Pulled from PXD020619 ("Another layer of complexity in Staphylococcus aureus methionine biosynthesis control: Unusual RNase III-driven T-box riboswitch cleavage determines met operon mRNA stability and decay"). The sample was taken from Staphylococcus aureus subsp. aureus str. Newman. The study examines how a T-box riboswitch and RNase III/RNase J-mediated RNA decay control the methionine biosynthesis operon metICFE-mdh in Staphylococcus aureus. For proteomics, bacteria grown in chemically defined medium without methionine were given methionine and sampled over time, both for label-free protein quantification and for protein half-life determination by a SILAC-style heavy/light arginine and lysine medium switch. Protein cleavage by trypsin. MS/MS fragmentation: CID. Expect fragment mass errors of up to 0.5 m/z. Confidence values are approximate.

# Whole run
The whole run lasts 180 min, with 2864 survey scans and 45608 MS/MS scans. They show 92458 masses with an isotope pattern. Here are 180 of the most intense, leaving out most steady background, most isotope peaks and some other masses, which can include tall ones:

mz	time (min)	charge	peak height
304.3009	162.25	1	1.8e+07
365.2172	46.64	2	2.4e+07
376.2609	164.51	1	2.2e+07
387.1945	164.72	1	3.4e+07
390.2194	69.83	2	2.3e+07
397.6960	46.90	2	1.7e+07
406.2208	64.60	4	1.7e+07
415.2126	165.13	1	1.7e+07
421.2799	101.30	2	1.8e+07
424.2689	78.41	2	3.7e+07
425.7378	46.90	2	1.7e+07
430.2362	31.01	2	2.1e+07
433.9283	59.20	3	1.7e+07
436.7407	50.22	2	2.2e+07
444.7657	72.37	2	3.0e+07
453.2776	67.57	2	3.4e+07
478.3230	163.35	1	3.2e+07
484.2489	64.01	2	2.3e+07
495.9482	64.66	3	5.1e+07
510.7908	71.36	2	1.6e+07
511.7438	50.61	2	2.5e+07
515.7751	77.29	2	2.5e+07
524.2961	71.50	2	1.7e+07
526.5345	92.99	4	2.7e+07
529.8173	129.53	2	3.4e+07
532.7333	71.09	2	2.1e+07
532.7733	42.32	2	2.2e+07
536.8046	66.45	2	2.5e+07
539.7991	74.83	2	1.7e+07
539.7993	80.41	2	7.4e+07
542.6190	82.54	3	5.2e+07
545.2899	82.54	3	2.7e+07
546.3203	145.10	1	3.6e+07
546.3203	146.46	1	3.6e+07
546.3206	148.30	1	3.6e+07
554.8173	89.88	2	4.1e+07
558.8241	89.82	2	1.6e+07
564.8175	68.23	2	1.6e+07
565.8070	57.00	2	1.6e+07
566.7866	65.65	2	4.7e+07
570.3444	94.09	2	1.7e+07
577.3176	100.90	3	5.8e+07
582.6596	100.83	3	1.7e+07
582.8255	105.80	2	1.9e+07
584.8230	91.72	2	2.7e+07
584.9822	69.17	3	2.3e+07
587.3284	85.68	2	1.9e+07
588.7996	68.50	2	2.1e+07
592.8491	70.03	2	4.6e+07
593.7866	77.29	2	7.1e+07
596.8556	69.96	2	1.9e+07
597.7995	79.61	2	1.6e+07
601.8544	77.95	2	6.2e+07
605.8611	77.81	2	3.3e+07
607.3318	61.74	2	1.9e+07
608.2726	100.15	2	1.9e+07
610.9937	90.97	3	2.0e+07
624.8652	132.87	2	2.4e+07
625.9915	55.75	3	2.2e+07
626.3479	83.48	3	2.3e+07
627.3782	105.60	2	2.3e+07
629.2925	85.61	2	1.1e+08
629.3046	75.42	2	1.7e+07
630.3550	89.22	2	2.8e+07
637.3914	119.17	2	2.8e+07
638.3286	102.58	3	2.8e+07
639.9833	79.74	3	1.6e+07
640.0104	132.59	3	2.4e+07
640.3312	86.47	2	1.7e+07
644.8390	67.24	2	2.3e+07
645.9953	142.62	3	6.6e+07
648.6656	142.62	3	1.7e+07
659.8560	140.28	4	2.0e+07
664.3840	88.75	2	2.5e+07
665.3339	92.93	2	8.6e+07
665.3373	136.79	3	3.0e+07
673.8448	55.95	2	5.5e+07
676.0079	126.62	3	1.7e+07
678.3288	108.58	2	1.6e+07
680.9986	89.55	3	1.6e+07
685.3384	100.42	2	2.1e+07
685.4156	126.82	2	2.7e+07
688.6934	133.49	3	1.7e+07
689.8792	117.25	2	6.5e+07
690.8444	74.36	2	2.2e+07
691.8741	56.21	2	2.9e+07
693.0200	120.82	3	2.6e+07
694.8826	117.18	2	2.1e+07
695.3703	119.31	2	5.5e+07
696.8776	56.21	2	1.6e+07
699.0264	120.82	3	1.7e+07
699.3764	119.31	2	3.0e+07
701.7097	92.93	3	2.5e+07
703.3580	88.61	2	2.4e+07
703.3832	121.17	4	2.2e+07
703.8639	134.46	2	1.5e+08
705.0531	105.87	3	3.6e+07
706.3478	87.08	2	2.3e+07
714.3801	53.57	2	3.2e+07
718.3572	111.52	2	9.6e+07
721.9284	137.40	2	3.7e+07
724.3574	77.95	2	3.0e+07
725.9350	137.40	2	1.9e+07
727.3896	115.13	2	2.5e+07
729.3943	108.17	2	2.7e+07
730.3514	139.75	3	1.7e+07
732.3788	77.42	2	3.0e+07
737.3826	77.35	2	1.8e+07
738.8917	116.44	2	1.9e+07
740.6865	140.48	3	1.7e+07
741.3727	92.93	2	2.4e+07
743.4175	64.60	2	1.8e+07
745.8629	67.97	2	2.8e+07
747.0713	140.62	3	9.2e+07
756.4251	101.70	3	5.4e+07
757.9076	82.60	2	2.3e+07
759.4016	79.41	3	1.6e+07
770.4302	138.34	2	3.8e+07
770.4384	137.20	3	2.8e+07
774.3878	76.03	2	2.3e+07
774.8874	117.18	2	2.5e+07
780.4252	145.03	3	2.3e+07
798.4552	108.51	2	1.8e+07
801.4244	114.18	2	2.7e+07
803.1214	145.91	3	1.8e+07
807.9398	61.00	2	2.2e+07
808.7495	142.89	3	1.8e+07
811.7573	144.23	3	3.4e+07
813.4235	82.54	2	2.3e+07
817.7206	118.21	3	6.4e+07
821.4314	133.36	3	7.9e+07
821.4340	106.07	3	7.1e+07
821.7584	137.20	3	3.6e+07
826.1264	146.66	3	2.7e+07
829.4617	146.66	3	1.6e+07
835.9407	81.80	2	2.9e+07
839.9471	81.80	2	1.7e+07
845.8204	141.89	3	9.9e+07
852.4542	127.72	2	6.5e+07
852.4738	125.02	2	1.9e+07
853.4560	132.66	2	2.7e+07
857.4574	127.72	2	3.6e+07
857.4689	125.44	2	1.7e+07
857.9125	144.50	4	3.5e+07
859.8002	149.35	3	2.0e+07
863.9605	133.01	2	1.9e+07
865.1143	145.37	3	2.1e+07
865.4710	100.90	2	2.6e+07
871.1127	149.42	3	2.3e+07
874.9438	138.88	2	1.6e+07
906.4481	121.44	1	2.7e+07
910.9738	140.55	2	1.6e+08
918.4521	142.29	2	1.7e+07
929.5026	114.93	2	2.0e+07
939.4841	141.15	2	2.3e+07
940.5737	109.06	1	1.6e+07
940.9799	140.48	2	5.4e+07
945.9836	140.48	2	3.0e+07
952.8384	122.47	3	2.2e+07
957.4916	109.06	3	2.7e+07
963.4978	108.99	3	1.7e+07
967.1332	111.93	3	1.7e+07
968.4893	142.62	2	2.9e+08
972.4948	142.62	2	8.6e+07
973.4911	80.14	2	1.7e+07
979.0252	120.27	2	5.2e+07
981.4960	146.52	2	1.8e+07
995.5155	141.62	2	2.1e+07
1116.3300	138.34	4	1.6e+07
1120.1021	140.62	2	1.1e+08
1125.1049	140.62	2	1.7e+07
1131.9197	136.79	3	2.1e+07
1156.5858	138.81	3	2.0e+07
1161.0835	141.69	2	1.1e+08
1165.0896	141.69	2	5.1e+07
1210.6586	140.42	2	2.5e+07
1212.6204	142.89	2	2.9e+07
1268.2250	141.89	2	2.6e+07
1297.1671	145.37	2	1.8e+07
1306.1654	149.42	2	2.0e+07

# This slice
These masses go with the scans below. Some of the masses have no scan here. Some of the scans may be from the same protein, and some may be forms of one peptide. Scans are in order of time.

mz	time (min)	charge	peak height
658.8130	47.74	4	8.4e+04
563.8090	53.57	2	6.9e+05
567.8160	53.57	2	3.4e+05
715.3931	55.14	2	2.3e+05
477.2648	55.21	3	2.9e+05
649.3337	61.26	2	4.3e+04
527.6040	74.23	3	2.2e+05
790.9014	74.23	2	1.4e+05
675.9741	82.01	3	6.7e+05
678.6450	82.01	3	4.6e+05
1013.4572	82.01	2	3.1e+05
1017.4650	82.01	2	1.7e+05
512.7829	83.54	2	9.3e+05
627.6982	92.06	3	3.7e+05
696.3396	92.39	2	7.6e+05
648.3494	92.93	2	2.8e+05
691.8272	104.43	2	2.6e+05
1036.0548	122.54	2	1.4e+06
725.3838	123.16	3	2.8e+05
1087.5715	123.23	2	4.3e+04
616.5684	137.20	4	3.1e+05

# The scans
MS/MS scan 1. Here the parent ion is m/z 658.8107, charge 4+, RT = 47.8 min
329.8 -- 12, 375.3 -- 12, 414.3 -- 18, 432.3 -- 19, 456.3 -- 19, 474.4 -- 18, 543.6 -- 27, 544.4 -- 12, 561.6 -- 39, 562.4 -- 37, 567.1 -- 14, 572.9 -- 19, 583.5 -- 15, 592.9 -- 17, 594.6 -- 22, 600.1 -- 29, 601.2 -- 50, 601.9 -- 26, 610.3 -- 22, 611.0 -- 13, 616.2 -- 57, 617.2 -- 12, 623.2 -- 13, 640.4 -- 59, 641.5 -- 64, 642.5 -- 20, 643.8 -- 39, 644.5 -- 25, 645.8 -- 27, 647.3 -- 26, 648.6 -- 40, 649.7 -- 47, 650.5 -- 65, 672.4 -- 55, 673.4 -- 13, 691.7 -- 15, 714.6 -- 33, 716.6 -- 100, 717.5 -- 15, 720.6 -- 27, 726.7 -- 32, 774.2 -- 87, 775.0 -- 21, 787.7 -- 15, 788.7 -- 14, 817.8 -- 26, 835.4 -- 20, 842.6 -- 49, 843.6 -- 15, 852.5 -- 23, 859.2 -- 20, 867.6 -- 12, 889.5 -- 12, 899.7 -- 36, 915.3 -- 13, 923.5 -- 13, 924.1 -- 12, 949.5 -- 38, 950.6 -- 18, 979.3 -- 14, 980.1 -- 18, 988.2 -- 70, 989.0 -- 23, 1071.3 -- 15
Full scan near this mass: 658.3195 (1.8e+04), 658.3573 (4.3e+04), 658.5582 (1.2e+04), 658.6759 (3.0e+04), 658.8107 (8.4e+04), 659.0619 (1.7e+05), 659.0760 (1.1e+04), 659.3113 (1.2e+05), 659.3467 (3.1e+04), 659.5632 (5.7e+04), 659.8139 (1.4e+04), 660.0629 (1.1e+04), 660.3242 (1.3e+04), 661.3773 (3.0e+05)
Ions assigned: 375.3 -> y3, 456.3 -> b4, 474.4 -> y4, 561.6 -> y5, 616.2 -> b15 3+, 672.4 -> b6, 673.4 -> b6 isotope, 716.6 -> y12 2+, 726.7 -> y18 3+, 774.2 -> y13 2+, 787.7 -> y7, 835.4 -> b7, 842.6 -> y14 2+, 859.2 -> b14 2+, 899.7 -> y15 2+, 923.5 -> b15 2+, 949.5 -> b8, 950.6 -> b8 isotope, 988.2 -> b16 2+, 1071.3 -> b18-H2O 2+
Proposed sequence: RAVESEYNHDERTEEEPSVLSR, probability 99%
From: Uncharacterized protein (NWMN_0969, A0A0H3KFQ4)

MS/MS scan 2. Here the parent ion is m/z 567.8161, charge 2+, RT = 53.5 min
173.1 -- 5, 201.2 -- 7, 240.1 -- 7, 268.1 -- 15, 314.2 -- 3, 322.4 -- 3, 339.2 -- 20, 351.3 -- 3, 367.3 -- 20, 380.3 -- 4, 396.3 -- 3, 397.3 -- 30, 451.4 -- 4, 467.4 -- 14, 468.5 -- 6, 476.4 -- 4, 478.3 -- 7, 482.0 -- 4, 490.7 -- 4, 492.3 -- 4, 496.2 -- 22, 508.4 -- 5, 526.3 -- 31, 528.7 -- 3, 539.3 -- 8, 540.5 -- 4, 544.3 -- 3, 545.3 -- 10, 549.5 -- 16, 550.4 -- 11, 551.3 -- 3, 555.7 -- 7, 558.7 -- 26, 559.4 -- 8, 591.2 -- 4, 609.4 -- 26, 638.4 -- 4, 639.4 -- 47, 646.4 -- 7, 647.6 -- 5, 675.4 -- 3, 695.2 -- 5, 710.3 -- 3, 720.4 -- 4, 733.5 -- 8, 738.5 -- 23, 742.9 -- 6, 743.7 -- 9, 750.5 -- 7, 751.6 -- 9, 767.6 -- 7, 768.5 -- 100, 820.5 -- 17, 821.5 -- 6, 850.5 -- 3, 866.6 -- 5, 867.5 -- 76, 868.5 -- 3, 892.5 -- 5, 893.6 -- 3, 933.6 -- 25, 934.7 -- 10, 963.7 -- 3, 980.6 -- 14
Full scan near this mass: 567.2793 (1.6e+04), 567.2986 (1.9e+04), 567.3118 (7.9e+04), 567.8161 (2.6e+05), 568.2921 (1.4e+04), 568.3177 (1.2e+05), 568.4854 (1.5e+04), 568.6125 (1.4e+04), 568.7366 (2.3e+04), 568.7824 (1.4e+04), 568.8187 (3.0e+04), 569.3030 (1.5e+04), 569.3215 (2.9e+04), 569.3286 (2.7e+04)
Ions assigned: 268.1 -> b3, 339.2 -> a4, 367.3 -> b4, 380.3 -> y3-NH3, 397.3 -> y3, 478.3 -> b5-H2O, 496.2 -> b5, 508.4 -> y4-H2O, 526.3 -> y4, 539.3 -> y9 2+, 558.7 -> precursor-H2O 2+, 609.4 -> b6, 639.4 -> y5, 720.4 -> b7-H2O, 738.5 -> b7, 768.5 -> y6, 850.5 -> y7-NH3, 867.5 -> y7, 868.5 -> y7 isotope, 980.6 -> y8 or b9
Proposed sequence: GPIVEIENQK[Label:13C(6)15N(2)], probability 99%
From: Uncharacterized protein (NWMN_2484, A0A0H3KJ09)

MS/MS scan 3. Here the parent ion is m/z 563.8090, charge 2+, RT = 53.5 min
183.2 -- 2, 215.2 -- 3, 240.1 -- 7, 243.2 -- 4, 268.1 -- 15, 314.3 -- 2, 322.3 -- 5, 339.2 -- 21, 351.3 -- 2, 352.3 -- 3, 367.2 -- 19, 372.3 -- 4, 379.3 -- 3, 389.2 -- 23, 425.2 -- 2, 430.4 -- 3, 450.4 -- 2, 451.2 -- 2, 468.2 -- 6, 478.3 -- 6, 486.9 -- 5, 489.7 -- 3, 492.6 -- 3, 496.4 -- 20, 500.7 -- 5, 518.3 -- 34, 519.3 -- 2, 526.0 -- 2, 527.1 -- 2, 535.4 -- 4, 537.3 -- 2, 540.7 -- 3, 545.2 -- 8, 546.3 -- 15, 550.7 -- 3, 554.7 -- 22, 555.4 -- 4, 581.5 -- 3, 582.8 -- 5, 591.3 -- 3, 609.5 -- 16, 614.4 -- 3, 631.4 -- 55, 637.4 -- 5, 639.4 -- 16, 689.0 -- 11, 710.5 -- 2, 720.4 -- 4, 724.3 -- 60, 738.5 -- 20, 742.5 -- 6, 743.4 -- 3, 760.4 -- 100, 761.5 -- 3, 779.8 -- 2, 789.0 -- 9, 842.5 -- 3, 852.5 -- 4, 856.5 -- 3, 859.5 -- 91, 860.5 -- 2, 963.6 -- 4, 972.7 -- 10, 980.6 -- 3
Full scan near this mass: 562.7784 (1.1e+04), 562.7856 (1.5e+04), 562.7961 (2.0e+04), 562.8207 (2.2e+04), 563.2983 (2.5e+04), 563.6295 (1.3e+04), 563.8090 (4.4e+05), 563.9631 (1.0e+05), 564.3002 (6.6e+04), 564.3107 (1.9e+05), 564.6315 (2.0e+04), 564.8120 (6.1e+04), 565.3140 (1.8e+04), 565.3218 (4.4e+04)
Compared with scan 2, this peptide measures about 8.01 Da lighter. Recurring here: that scan's b3, b4, b5, b6 and b7. Moved by the same mass: that scan's y3 to 389.2, y4 to 518.3, y5 to 631.4, y6 to 760.4, y7 to 859.5.
Ions assigned: 268.1 -> b3, 339.2 -> a4, 367.2 -> b4, 389.2 -> y3, 496.4 -> b5, 518.3 -> y4, 519.3 -> y4 isotope, 554.7 -> precursor-H2O 2+, 591.3 -> b6-H2O, 609.5 -> b6, 614.4 -> y5-NH3, 631.4 -> y5, 710.5 -> a7, 720.4 -> b7-H2O, 738.5 -> b7, 742.5 -> y6-H2O, 760.4 -> y6, 761.5 -> y6 isotope, 842.5 -> y7-NH3, 852.5 -> b8, 859.5 -> y7, 860.5 -> y7 isotope, 963.6 -> b9-NH3, 972.7 -> y8, 980.6 -> b9
Proposed sequence: GPIVEIENQK, probability 99%
From: Uncharacterized protein (NWMN_2484, A0A0H3KJ09)

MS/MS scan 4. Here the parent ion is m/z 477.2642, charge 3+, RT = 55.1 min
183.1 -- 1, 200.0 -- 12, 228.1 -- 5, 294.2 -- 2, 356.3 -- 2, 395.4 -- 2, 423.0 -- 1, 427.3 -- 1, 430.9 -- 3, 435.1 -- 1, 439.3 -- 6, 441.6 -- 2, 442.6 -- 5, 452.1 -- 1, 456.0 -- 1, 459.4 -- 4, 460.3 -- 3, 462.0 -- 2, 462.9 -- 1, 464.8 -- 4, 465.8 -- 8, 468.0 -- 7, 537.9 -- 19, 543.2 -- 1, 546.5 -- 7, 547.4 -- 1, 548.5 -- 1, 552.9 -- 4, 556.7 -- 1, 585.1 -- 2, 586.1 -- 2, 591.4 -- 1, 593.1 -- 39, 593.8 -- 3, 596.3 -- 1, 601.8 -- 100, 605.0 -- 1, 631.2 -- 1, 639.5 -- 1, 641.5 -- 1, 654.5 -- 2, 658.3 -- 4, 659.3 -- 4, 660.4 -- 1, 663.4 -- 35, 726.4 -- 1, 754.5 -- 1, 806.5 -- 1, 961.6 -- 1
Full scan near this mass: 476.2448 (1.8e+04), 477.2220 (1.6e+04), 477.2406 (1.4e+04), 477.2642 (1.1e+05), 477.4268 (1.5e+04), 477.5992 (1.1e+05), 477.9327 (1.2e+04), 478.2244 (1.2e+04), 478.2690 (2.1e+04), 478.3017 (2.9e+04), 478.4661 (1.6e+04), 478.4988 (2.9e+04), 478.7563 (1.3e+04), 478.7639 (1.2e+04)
Ions assigned: 200.0 -> a2, 228.1 -> b2, 356.3 -> b3, 430.9 -> y7 2+, 459.4 -> y4, 537.9 -> y9 2+, 593.1 -> y10-H2O 2+, 601.8 -> y10 2+, 658.3 -> y11 2+
Proposed sequence: NIQITYTHAQLK, probability 99%
From: DUF1806 family protein (NWMN_0531, A0A0H3K6H0)

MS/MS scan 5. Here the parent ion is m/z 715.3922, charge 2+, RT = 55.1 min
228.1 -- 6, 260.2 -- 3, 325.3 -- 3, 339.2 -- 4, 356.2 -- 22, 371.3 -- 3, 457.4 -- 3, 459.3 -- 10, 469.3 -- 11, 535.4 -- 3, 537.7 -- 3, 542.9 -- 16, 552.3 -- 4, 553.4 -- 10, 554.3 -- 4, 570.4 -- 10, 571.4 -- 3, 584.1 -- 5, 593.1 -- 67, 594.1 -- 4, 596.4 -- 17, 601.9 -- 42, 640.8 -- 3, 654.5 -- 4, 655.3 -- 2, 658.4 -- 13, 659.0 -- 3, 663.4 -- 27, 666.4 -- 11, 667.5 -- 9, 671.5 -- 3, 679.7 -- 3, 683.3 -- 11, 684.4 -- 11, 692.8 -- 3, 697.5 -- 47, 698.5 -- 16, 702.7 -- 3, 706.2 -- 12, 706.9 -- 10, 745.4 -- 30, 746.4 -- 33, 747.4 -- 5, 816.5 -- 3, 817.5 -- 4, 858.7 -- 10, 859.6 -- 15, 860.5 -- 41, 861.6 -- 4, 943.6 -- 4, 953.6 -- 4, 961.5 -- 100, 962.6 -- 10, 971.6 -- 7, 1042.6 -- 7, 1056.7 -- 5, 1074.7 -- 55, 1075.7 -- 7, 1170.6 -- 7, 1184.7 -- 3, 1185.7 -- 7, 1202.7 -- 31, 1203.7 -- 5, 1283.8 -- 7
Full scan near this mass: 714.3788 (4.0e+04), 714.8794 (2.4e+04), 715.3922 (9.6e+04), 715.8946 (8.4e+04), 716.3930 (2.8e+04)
The same neutral mass as scan 4, in a different charge state and at about the same time. Recurring here: that scan's b2, b3, y4, y10 2+ and y11 2+.
Ions assigned: 228.1 -> b2, 260.2 -> y2, 339.2 -> b3-NH3, 356.2 -> b3, 371.3 -> y3-NH3, 459.3 -> y4, 469.3 -> b4, 552.3 -> b5-H2O, 553.4 -> b5-NH3, 554.3 -> b5-NH3 isotope, 570.4 -> b5, 571.4 -> b5 isotope, 593.1 -> y10-H2O 2+, 596.4 -> y5, 601.9 -> y10 2+, 658.4 -> y11 2+, 697.5 -> y6, 698.5 -> y6 isotope, 706.2 -> precursor-H2O 2+, 816.5 -> b7-H2O, 817.5 -> b7-NH3, 860.5 -> y7, 861.6 -> y7 isotope, 953.6 -> b8-H2O, 961.5 -> y8, 962.6 -> y8 isotope, 971.6 -> b8, 1042.6 -> b9, 1056.7 -> y9-H2O, 1074.7 -> y9, 1075.7 -> y9 isotope, 1170.6 -> b10, 1184.7 -> y10-H2O, 1185.7 -> y10-NH3, 1202.7 -> y10, 1203.7 -> y10 isotope, 1283.8 -> b11
Proposed sequence: NIQITYTHAQLK, probability 99%
From: DUF1806 family protein (NWMN_0531, A0A0H3K6H0)

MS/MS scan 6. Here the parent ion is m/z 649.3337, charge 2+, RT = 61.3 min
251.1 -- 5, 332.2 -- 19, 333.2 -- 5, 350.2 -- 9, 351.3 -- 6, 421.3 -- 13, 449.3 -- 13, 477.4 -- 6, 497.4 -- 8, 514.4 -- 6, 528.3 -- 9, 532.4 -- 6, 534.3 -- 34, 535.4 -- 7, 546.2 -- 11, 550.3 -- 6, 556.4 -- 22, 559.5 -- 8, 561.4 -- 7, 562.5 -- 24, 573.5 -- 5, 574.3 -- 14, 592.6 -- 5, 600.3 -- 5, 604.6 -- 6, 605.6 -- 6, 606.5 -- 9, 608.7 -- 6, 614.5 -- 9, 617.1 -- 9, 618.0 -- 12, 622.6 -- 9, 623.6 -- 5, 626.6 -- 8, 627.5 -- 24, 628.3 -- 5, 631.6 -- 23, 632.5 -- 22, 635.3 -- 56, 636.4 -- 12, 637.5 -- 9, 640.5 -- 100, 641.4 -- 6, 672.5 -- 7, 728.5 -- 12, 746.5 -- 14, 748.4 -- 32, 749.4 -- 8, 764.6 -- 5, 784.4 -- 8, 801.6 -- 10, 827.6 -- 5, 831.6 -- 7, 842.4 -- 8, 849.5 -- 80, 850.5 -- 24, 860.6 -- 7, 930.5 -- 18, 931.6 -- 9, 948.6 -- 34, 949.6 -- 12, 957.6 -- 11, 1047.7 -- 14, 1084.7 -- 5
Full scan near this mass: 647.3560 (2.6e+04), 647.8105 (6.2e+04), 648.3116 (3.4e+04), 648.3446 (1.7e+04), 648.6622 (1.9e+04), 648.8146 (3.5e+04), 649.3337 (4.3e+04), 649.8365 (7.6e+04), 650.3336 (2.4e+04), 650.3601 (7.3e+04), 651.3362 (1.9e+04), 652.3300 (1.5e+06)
Ions assigned: 251.1 -> b2, 332.2 -> b3-H2O, 350.2 -> b3, 421.3 -> a4, 449.3 -> b4, 477.4 -> y4, 532.4 -> b5-H2O, 534.3 -> y5, 535.4 -> y5 isotope, 550.3 -> b5, 635.3 -> y6, 636.4 -> y6 isotope, 640.5 -> precursor-H2O 2+, 746.5 -> b7-H2O, 748.4 -> y7, 749.4 -> y7 isotope, 764.6 -> b7, 849.5 -> y8, 850.5 -> y8 isotope, 930.5 -> y9-H2O, 931.6 -> y9-H2O isotope, 948.6 -> y9, 949.6 -> y9 isotope, 1047.7 -> y10
Proposed sequence: YSVVTITGENSK, probability 99%
From: ABC transporter, ATP-binding protein (NWMN_1763, A0A0H3KHD4)

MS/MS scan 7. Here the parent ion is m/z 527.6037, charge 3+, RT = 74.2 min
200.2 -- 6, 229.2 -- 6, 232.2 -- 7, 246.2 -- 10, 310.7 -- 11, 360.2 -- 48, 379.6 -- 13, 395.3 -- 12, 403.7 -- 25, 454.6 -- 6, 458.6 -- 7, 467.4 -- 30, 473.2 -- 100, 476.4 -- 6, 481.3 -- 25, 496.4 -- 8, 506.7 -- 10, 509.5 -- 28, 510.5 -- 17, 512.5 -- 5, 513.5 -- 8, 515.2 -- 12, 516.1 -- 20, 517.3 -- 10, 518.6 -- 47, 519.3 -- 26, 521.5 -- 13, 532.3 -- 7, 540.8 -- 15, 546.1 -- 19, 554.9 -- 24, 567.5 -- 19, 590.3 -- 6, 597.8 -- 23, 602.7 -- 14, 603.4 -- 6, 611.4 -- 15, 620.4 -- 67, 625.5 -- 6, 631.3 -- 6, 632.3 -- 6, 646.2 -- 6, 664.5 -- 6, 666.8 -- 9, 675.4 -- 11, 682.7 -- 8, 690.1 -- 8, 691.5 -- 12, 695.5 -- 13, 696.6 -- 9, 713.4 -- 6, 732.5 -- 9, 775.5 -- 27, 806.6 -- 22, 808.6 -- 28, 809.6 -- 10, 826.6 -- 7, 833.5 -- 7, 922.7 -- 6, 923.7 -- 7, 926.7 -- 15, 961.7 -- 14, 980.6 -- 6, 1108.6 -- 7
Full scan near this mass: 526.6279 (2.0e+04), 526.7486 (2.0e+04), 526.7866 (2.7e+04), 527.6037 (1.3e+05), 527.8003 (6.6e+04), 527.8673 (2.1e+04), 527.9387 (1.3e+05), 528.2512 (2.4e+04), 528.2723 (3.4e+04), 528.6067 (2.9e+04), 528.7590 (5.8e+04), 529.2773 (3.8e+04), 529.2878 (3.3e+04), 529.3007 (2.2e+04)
Ions assigned: 200.2 -> b2, 232.2 -> y2, 360.2 -> y3, 403.7 -> y6 2+, 473.2 -> y4, 476.4 -> b4, 481.3 -> b8 2+, 496.4 -> y8 2+, 546.1 -> b9-H2O 2+, 554.9 -> b9 2+, 590.3 -> b5, 603.4 -> y5-NH3, 611.4 -> b10 2+, 620.4 -> y5, 675.4 -> b11 2+, 691.5 -> y11 2+, 775.5 -> b7, 806.6 -> y6, 961.7 -> b8, 1108.6 -> b9
Proposed sequence: AKFENGQWFIQGR, probability 99%
From: D-alanine--D-alanyl carrier protein ligase (dltA, A6QFE3)

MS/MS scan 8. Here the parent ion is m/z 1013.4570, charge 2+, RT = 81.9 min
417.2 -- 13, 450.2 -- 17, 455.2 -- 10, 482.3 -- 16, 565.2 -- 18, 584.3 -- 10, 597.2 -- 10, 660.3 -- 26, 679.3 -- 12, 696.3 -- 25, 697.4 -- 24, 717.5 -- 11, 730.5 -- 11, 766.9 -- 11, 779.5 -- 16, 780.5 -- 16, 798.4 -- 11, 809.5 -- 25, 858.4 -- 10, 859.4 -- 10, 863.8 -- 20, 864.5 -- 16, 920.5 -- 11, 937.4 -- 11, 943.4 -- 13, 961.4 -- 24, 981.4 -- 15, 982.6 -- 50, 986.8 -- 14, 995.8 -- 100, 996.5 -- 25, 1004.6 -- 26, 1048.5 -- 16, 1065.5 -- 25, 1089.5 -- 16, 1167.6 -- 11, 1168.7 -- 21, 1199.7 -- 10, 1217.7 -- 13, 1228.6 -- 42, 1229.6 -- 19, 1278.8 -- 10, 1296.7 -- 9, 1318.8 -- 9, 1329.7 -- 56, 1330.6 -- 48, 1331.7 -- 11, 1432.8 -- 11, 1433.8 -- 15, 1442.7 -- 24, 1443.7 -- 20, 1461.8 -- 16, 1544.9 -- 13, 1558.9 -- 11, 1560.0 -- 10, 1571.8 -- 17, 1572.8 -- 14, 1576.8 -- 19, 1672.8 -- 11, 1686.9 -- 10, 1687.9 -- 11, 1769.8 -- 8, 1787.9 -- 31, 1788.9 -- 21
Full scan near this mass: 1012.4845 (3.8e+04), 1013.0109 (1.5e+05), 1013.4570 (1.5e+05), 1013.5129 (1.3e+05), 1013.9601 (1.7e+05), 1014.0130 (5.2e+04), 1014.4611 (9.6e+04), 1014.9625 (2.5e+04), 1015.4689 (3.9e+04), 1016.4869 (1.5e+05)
Ions assigned: 450.2 -> y4, 455.2 -> b4, 565.2 -> y5, 584.3 -> b5, 679.3 -> b6-H2O or y6-NH3, 696.3 -> y6, 780.5 -> b7-H2O, 798.4 -> b7, 809.5 -> y7, 937.4 -> y8, 943.4 -> b8-H2O, 961.4 -> b8, 1004.6 -> precursor-H2O 2+, 1048.5 -> y9-NH3, 1065.5 -> y9, 1089.5 -> b9, 1217.7 -> b10, 1228.6 -> y10, 1229.6 -> y10 isotope, 1329.7 -> y11, 1442.7 -> y12, 1461.8 -> b12, 1571.8 -> y13, 1572.8 -> y13 isotope, 1576.8 -> b13, 1686.9 -> y14, 1687.9 -> y14 isotope, 1769.8 -> y15-H2O, 1787.9 -> y15, 1788.9 -> y15 isotope
Proposed sequence: HTTDELTYQQLMDESSK, probability 99%
From: D-alanine--D-alanyl carrier protein ligase (dltA, A6QFE3)

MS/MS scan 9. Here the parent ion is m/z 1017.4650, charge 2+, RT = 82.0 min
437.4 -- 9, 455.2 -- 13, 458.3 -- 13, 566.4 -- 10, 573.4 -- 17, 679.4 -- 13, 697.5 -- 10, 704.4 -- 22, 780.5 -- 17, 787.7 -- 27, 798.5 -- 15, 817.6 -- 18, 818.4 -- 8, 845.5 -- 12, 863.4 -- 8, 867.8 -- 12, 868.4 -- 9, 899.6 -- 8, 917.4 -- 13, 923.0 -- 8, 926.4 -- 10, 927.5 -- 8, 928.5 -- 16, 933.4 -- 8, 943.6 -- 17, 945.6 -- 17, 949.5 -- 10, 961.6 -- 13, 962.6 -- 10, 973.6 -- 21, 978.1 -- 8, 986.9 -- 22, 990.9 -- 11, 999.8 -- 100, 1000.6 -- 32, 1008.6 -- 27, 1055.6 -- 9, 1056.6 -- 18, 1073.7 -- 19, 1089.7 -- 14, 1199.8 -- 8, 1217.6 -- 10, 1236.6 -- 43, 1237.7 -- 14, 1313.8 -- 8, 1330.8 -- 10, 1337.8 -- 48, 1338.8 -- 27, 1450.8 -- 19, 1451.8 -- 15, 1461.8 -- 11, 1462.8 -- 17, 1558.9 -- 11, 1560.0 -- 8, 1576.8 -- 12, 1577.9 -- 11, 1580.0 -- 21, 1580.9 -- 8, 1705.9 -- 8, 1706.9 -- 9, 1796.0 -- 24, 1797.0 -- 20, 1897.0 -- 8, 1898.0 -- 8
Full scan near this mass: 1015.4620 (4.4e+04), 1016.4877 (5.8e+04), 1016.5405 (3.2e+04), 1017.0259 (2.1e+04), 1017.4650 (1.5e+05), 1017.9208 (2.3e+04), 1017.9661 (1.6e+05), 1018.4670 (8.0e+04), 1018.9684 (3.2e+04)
Compared with scan 8, the neutral mass is about 8.02 Da heavier. Shared peaks include that scan's b4, b7, b8, b9, b10, b12 and b13. Shifted by that mass: that scan's y4 to 458.3, y5 to 573.4, y6 to 704.4, y7 to 817.6, y8 to 945.6.
Ions assigned: 437.4 -> b4-H2O, 455.2 -> b4, 458.3 -> y4, 566.4 -> b5-H2O, 573.4 -> y5, 679.4 -> b6-H2O, 697.5 -> b6, 704.4 -> y6, 780.5 -> b7-H2O, 798.5 -> b7, 817.6 -> y7, 818.4 -> y7 isotope, 928.5 -> y8-NH3, 943.6 -> b8-H2O, 945.6 -> y8, 961.6 -> b8, 962.6 -> b8 isotope, 1008.6 -> precursor-H2O 2+, 1055.6 -> y9-H2O, 1056.6 -> y9-NH3, 1073.7 -> y9, 1089.7 -> b9, 1199.8 -> b10-H2O, 1217.6 -> b10, 1236.6 -> y10, 1237.7 -> y10 isotope, 1313.8 -> b11-NH3, 1330.8 -> b11, 1337.8 -> y11, 1338.8 -> y11 isotope, 1450.8 -> y12, 1451.8 -> y12 isotope, 1461.8 -> b12, 1576.8 -> b13, 1577.9 -> b13 isotope, 1580.0 -> y13, 1580.9 -> y13 isotope, 1705.9 -> b14, 1706.9 -> b14 isotope, 1796.0 -> y15, 1797.0 -> y15 isotope, 1897.0 -> y16, 1898.0 -> y16 isotope
Proposed sequence: HTTDELTYQQLMDESSK[Label:13C(6)15N(2)], probability 99%
From: D-alanine--D-alanyl carrier protein ligase (dltA, A6QFE3)

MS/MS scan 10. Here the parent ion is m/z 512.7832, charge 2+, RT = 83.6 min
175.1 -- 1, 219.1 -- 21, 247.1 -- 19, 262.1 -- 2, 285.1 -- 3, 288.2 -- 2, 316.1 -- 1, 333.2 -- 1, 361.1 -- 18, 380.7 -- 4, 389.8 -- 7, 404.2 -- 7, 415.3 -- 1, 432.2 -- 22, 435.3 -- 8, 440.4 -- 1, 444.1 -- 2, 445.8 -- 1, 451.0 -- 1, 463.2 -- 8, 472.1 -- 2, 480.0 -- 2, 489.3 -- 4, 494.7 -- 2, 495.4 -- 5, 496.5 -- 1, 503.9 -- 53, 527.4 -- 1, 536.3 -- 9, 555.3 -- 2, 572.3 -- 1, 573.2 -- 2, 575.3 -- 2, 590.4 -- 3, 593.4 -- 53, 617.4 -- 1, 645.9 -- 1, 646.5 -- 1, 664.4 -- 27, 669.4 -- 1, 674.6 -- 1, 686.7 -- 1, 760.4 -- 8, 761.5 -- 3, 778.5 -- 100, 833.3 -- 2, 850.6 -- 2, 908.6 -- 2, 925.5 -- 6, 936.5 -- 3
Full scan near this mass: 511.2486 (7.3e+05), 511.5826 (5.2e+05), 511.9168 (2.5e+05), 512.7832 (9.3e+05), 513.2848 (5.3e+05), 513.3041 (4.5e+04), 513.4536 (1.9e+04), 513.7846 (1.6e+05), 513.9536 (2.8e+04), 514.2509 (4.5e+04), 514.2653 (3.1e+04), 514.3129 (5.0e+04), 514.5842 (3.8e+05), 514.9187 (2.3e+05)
Ions assigned: 175.1 -> y1, 219.1 -> a2, 247.1 -> b2, 288.2 -> y2, 361.1 -> b3, 380.7 -> y7-H2O 2+, 389.8 -> y7 2+, 404.2 -> a4, 432.2 -> b4, 435.3 -> y3, 463.2 -> y8 2+, 489.3 -> b5, 503.9 -> precursor-H2O 2+, 536.3 -> y4, 575.3 -> y5-H2O, 590.4 -> b6, 593.4 -> y5, 664.4 -> y6, 760.4 -> y7-H2O, 778.5 -> y7, 908.6 -> y8-NH3, 925.5 -> y8
Proposed sequence: VFNAGTFLR, probability 99%
From: DUF1806 family protein (NWMN_0531, A0A0H3K6H0)

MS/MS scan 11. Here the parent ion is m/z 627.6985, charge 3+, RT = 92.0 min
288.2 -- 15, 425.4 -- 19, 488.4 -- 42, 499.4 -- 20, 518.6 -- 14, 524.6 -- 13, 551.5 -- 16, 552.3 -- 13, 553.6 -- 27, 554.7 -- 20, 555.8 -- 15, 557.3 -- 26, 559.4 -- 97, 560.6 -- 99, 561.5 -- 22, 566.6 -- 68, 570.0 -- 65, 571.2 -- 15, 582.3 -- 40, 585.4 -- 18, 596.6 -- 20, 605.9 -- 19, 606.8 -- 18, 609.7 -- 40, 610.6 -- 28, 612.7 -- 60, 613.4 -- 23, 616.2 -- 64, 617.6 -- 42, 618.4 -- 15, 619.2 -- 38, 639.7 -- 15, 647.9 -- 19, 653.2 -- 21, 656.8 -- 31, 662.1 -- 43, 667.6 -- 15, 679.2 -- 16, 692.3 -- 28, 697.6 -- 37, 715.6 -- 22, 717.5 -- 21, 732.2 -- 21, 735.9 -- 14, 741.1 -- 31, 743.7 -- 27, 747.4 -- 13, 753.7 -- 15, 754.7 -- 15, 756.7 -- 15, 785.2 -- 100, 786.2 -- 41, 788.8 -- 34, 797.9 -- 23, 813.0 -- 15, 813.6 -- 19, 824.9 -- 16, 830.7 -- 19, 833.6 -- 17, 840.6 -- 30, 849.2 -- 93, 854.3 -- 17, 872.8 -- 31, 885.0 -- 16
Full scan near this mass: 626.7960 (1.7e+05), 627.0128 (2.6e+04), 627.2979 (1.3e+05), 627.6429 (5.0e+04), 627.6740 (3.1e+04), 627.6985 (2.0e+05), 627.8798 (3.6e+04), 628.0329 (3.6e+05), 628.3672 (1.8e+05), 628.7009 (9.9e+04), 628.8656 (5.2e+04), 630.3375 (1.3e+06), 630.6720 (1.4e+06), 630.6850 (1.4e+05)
Ions assigned: 288.2 -> y2, 488.4 -> y4, 499.4 -> b5, 551.5 -> y10 2+, 559.4 -> y5, 566.6 -> y16 3+, 570.0 -> b11 2+, 613.4 -> y6-NH3, 656.8 -> y12 2+, 662.1 -> b13 2+, 692.3 -> y13 2+, 697.6 -> b14 2+, 741.1 -> b15 2+, 743.7 -> y7, 756.7 -> y14 2+, 785.2 -> y15 2+, 797.9 -> b16 2+, 849.2 -> y16 2+, 854.3 -> b17 2+
Proposed sequence: LAQGEAPIKETLAASLIR, probability 99%
From: Uncharacterized protein (NWMN_1354, A0A0H3KCS1)

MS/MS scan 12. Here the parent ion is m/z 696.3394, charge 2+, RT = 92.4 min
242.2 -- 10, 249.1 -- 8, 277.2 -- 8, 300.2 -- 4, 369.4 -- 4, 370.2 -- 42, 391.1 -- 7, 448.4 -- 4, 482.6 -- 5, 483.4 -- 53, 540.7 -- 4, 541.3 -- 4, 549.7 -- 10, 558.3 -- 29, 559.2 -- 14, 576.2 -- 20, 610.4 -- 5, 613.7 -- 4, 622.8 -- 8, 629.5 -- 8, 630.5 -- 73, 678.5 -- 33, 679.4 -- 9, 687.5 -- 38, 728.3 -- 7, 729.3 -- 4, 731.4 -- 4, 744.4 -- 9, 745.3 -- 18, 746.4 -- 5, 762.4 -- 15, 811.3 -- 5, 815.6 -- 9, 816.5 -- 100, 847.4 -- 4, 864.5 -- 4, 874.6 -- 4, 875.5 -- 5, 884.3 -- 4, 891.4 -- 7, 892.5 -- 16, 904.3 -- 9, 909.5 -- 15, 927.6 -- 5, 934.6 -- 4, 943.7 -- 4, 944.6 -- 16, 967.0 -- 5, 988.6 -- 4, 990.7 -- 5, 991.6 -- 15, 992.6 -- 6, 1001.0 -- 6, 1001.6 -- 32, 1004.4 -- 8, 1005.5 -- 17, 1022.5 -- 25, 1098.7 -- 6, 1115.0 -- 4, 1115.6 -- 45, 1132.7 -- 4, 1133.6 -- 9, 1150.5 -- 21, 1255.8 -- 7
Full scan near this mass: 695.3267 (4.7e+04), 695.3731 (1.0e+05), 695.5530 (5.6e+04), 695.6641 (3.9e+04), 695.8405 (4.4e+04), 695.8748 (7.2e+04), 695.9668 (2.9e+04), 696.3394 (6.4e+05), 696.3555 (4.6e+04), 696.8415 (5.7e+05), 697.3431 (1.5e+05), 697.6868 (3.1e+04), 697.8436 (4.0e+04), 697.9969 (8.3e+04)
Ions assigned: 242.2 -> y2, 249.1 -> a2, 277.2 -> b2, 370.2 -> y3, 391.1 -> b3, 448.4 -> b4, 483.4 -> y4, 558.3 -> b5-H2O or y9 2+, 576.2 -> b5, 622.8 -> y10 2+, 630.5 -> y5, 687.5 -> precursor-H2O 2+, 744.4 -> b6-H2O, 745.3 -> b6-NH3, 746.4 -> b6-NH3 isotope, 762.4 -> b6, 816.5 -> y6, 891.4 -> b7-H2O, 892.5 -> b7-NH3, 909.5 -> b7, 927.6 -> y7-NH3, 944.6 -> y7, 1001.6 -> y8, 1005.5 -> b8-NH3, 1022.5 -> b8, 1098.7 -> y9-NH3, 1115.6 -> y9, 1132.7 -> b9-H2O, 1133.6 -> b9-NH3, 1150.5 -> b9
Proposed sequence: FENGQWFIQGR[Label:13C(6)15N(4)], probability 99%
From: D-alanine--D-alanyl carrier protein ligase (dltA, A6QFE3)

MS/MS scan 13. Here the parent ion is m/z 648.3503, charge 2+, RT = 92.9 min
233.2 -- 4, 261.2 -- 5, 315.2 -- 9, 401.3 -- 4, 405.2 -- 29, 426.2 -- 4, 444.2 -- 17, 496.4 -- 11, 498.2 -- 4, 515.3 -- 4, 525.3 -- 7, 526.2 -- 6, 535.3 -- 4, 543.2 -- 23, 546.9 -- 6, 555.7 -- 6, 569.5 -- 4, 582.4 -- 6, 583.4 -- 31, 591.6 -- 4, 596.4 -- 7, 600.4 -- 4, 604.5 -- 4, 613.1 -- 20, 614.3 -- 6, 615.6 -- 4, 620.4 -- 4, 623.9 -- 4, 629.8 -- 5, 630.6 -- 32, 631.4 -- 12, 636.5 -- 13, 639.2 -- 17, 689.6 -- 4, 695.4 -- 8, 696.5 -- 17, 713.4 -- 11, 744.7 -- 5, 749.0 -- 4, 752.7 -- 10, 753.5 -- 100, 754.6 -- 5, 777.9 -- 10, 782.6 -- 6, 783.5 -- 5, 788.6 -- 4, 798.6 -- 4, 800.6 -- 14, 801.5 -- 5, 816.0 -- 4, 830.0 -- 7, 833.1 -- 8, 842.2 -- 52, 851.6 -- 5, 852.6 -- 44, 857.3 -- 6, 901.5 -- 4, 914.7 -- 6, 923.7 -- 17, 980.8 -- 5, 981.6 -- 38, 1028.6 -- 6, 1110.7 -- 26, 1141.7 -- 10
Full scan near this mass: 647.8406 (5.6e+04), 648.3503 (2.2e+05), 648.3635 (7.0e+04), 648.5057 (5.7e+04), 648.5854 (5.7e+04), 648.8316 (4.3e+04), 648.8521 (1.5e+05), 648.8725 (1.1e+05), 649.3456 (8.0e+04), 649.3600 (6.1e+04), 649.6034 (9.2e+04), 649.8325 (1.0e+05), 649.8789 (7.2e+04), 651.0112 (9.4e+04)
Ions assigned: 315.2 -> b3, 426.2 -> b4-H2O, 444.2 -> b4, 496.4 -> y4, 515.3 -> a5, 525.3 -> b5-H2O, 543.2 -> b5, 583.4 -> y5, 591.6 -> y11 2+, 600.4 -> b6, 639.2 -> precursor-H2O 2+, 695.4 -> b7-H2O, 696.5 -> y6, 713.4 -> b7, 753.5 -> y7, 754.6 -> y7 isotope, 852.6 -> y8, 981.6 -> y9, 1028.6 -> b10, 1110.7 -> y10, 1141.7 -> b11
Proposed sequence: NAEEVGLSDIIK[Label:13C(6)15N(2)], probability 99%
From: Uncharacterized protein (NWMN_1354, A0A0H3KCS1)

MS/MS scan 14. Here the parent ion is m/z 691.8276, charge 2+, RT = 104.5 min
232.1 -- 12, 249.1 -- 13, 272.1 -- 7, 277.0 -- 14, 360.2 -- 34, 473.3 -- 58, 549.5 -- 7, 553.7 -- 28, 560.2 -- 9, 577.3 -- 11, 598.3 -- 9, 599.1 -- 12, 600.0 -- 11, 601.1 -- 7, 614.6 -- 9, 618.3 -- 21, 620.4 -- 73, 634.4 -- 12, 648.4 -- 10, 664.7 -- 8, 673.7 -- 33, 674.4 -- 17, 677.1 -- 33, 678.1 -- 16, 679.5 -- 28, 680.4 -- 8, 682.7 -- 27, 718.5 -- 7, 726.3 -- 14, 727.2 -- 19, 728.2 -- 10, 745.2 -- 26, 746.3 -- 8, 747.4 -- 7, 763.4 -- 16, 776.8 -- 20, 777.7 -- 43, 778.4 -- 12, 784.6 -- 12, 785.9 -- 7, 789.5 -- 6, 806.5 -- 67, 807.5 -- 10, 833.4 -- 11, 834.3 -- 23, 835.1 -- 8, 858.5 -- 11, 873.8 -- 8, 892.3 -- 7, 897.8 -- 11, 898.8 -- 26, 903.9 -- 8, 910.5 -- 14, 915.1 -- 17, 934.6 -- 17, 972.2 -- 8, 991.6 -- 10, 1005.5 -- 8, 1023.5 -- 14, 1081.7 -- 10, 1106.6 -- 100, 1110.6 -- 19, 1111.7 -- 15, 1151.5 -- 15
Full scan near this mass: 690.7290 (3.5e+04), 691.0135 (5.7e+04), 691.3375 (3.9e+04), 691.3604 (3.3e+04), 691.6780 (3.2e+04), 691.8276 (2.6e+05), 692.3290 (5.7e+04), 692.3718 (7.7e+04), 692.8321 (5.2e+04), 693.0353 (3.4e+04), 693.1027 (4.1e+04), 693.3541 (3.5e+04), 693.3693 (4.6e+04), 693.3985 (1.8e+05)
Relative to scan 12, this peptide measures about 9.02 Da lighter. Recurring here: that scan's b2. Shifted by that mass, divided by the ion's charge: that scan's y9 to 1106.6, y10 2+ to 618.3.
Ions assigned: 232.1 -> y2, 277.0 -> b2, 360.2 -> y3, 473.3 -> y4, 560.2 -> b5-NH3, 577.3 -> b5, 618.3 -> y10 2+, 620.4 -> y5, 763.4 -> b6, 789.5 -> y6-NH3, 806.5 -> y6, 807.5 -> y6 isotope, 892.3 -> b7-H2O, 910.5 -> b7, 934.6 -> y7, 991.6 -> y8, 1005.5 -> b8-H2O, 1023.5 -> b8, 1106.6 -> y9, 1151.5 -> b9
Proposed sequence: FEN[Deamidated]GQWFIQGR, probability 99%
From: D-alanine--D-alanyl carrier protein ligase (dltA, A6QFE3)

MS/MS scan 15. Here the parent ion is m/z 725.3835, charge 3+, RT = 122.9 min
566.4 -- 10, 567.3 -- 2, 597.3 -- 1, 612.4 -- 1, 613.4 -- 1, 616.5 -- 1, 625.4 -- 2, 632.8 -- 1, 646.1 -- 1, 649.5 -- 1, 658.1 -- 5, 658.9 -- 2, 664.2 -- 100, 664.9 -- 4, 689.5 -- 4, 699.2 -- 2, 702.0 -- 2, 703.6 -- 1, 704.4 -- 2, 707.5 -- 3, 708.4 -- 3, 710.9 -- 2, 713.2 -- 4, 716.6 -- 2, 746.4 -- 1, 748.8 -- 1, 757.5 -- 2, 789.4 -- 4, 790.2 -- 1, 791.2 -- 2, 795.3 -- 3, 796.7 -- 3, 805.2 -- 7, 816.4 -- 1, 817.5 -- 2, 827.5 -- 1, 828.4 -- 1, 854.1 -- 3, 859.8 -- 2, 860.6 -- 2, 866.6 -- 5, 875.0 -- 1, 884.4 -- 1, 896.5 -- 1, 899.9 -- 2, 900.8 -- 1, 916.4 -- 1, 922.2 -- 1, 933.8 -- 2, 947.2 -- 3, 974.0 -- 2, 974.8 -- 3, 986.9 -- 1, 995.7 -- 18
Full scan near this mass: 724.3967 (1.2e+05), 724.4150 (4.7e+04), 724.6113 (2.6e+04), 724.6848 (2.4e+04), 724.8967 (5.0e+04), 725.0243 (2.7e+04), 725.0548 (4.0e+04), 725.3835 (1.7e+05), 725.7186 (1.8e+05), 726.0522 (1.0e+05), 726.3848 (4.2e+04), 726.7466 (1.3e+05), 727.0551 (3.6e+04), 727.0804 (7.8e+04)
Ions assigned: 566.4 -> y5, 567.3 -> y5 isotope, 664.2 -> y17 3+, 689.5 -> y12 2+, 789.4 -> y14 2+, 805.2 -> b14 2+, 947.2 -> y16 2+, 995.7 -> y17 2+ or b18 2+
Proposed sequence: ALPWESIIDK[Label:13C(6)15N(2)]EGNFPVQGR[Label:13C(6)15N(4)], probability 99%
From: Uncharacterized protein (NWMN_1354, A0A0H3KCS1)

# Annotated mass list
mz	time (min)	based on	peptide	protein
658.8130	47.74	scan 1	RAVESEYNHDERTEEEPSVLSR	Uncharacterized protein (A0A0H3KFQ4)
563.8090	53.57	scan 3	GPIVEIENQK	Uncharacterized protein (A0A0H3KJ09)
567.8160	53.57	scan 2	GPIVEIENQK[Label:13C(6)15N(2)]	Uncharacterized protein (A0A0H3KJ09)
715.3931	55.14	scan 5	NIQITYTHAQLK	DUF1806 family protein (A0A0H3K6H0)
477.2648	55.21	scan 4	NIQITYTHAQLK	DUF1806 family protein (A0A0H3K6H0)
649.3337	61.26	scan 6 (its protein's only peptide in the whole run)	YSVVTITGENSK	ABC transporter, ATP-binding protein (A0A0H3KHD4) (rests on one peptide)
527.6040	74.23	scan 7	AKFENGQWFIQGR	dltA
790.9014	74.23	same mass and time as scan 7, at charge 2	AKFENGQWFIQGR	dltA
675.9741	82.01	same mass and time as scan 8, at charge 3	HTTDELTYQQLMDESSK	dltA
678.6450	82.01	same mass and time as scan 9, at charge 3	HTTDELTYQQLMDESSK[Label:13C(6)15N(2)]	dltA
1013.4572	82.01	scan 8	HTTDELTYQQLMDESSK	dltA
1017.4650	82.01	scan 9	HTTDELTYQQLMDESSK[Label:13C(6)15N(2)]	dltA
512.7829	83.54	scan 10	VFNAGTFLR	DUF1806 family protein (A0A0H3K6H0)
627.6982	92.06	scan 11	LAQGEAPIKETLAASLIR	Uncharacterized protein (A0A0H3KCS1)
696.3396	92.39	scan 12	FENGQWFIQGR[Label:13C(6)15N(4)]	dltA
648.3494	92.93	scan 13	NAEEVGLSDIIK[Label:13C(6)15N(2)]	Uncharacterized protein (A0A0H3KCS1)
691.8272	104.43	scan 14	FEN[Deamidated]GQWFIQGR	dltA
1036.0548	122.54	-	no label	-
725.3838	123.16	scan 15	ALPWESIIDK[Label:13C(6)15N(2)]EGNFPVQGR[Label:13C(6)15N(4)]	Uncharacterized protein (A0A0H3KCS1)
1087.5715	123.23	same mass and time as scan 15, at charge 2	ALPWESIIDK[Label:13C(6)15N(2)]EGNFPVQGR[Label:13C(6)15N(4)]	Uncharacterized protein (A0A0H3KCS1)
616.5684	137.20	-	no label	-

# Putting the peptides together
- Scans 4, 5 and 10: 2 peptides of DUF1806 family protein (NWMN_0531, A0A0H3K6H0). These scans cover residues 43-63 of its 122 residues.
- Scans 7, 8, 9, 12 and 14: 3 peptides of D-alanine--D-alanyl carrier protein ligase (dltA, A6QFE3). These scans cover residues 23-39 and 367-379 of its 485 residues.
- Scans 11, 13 and 15: 3 peptides of Uncharacterized protein (NWMN_1354, A0A0H3KCS1). These scans cover residues 77-95, 165-182 and 269-280 of its 381 residues.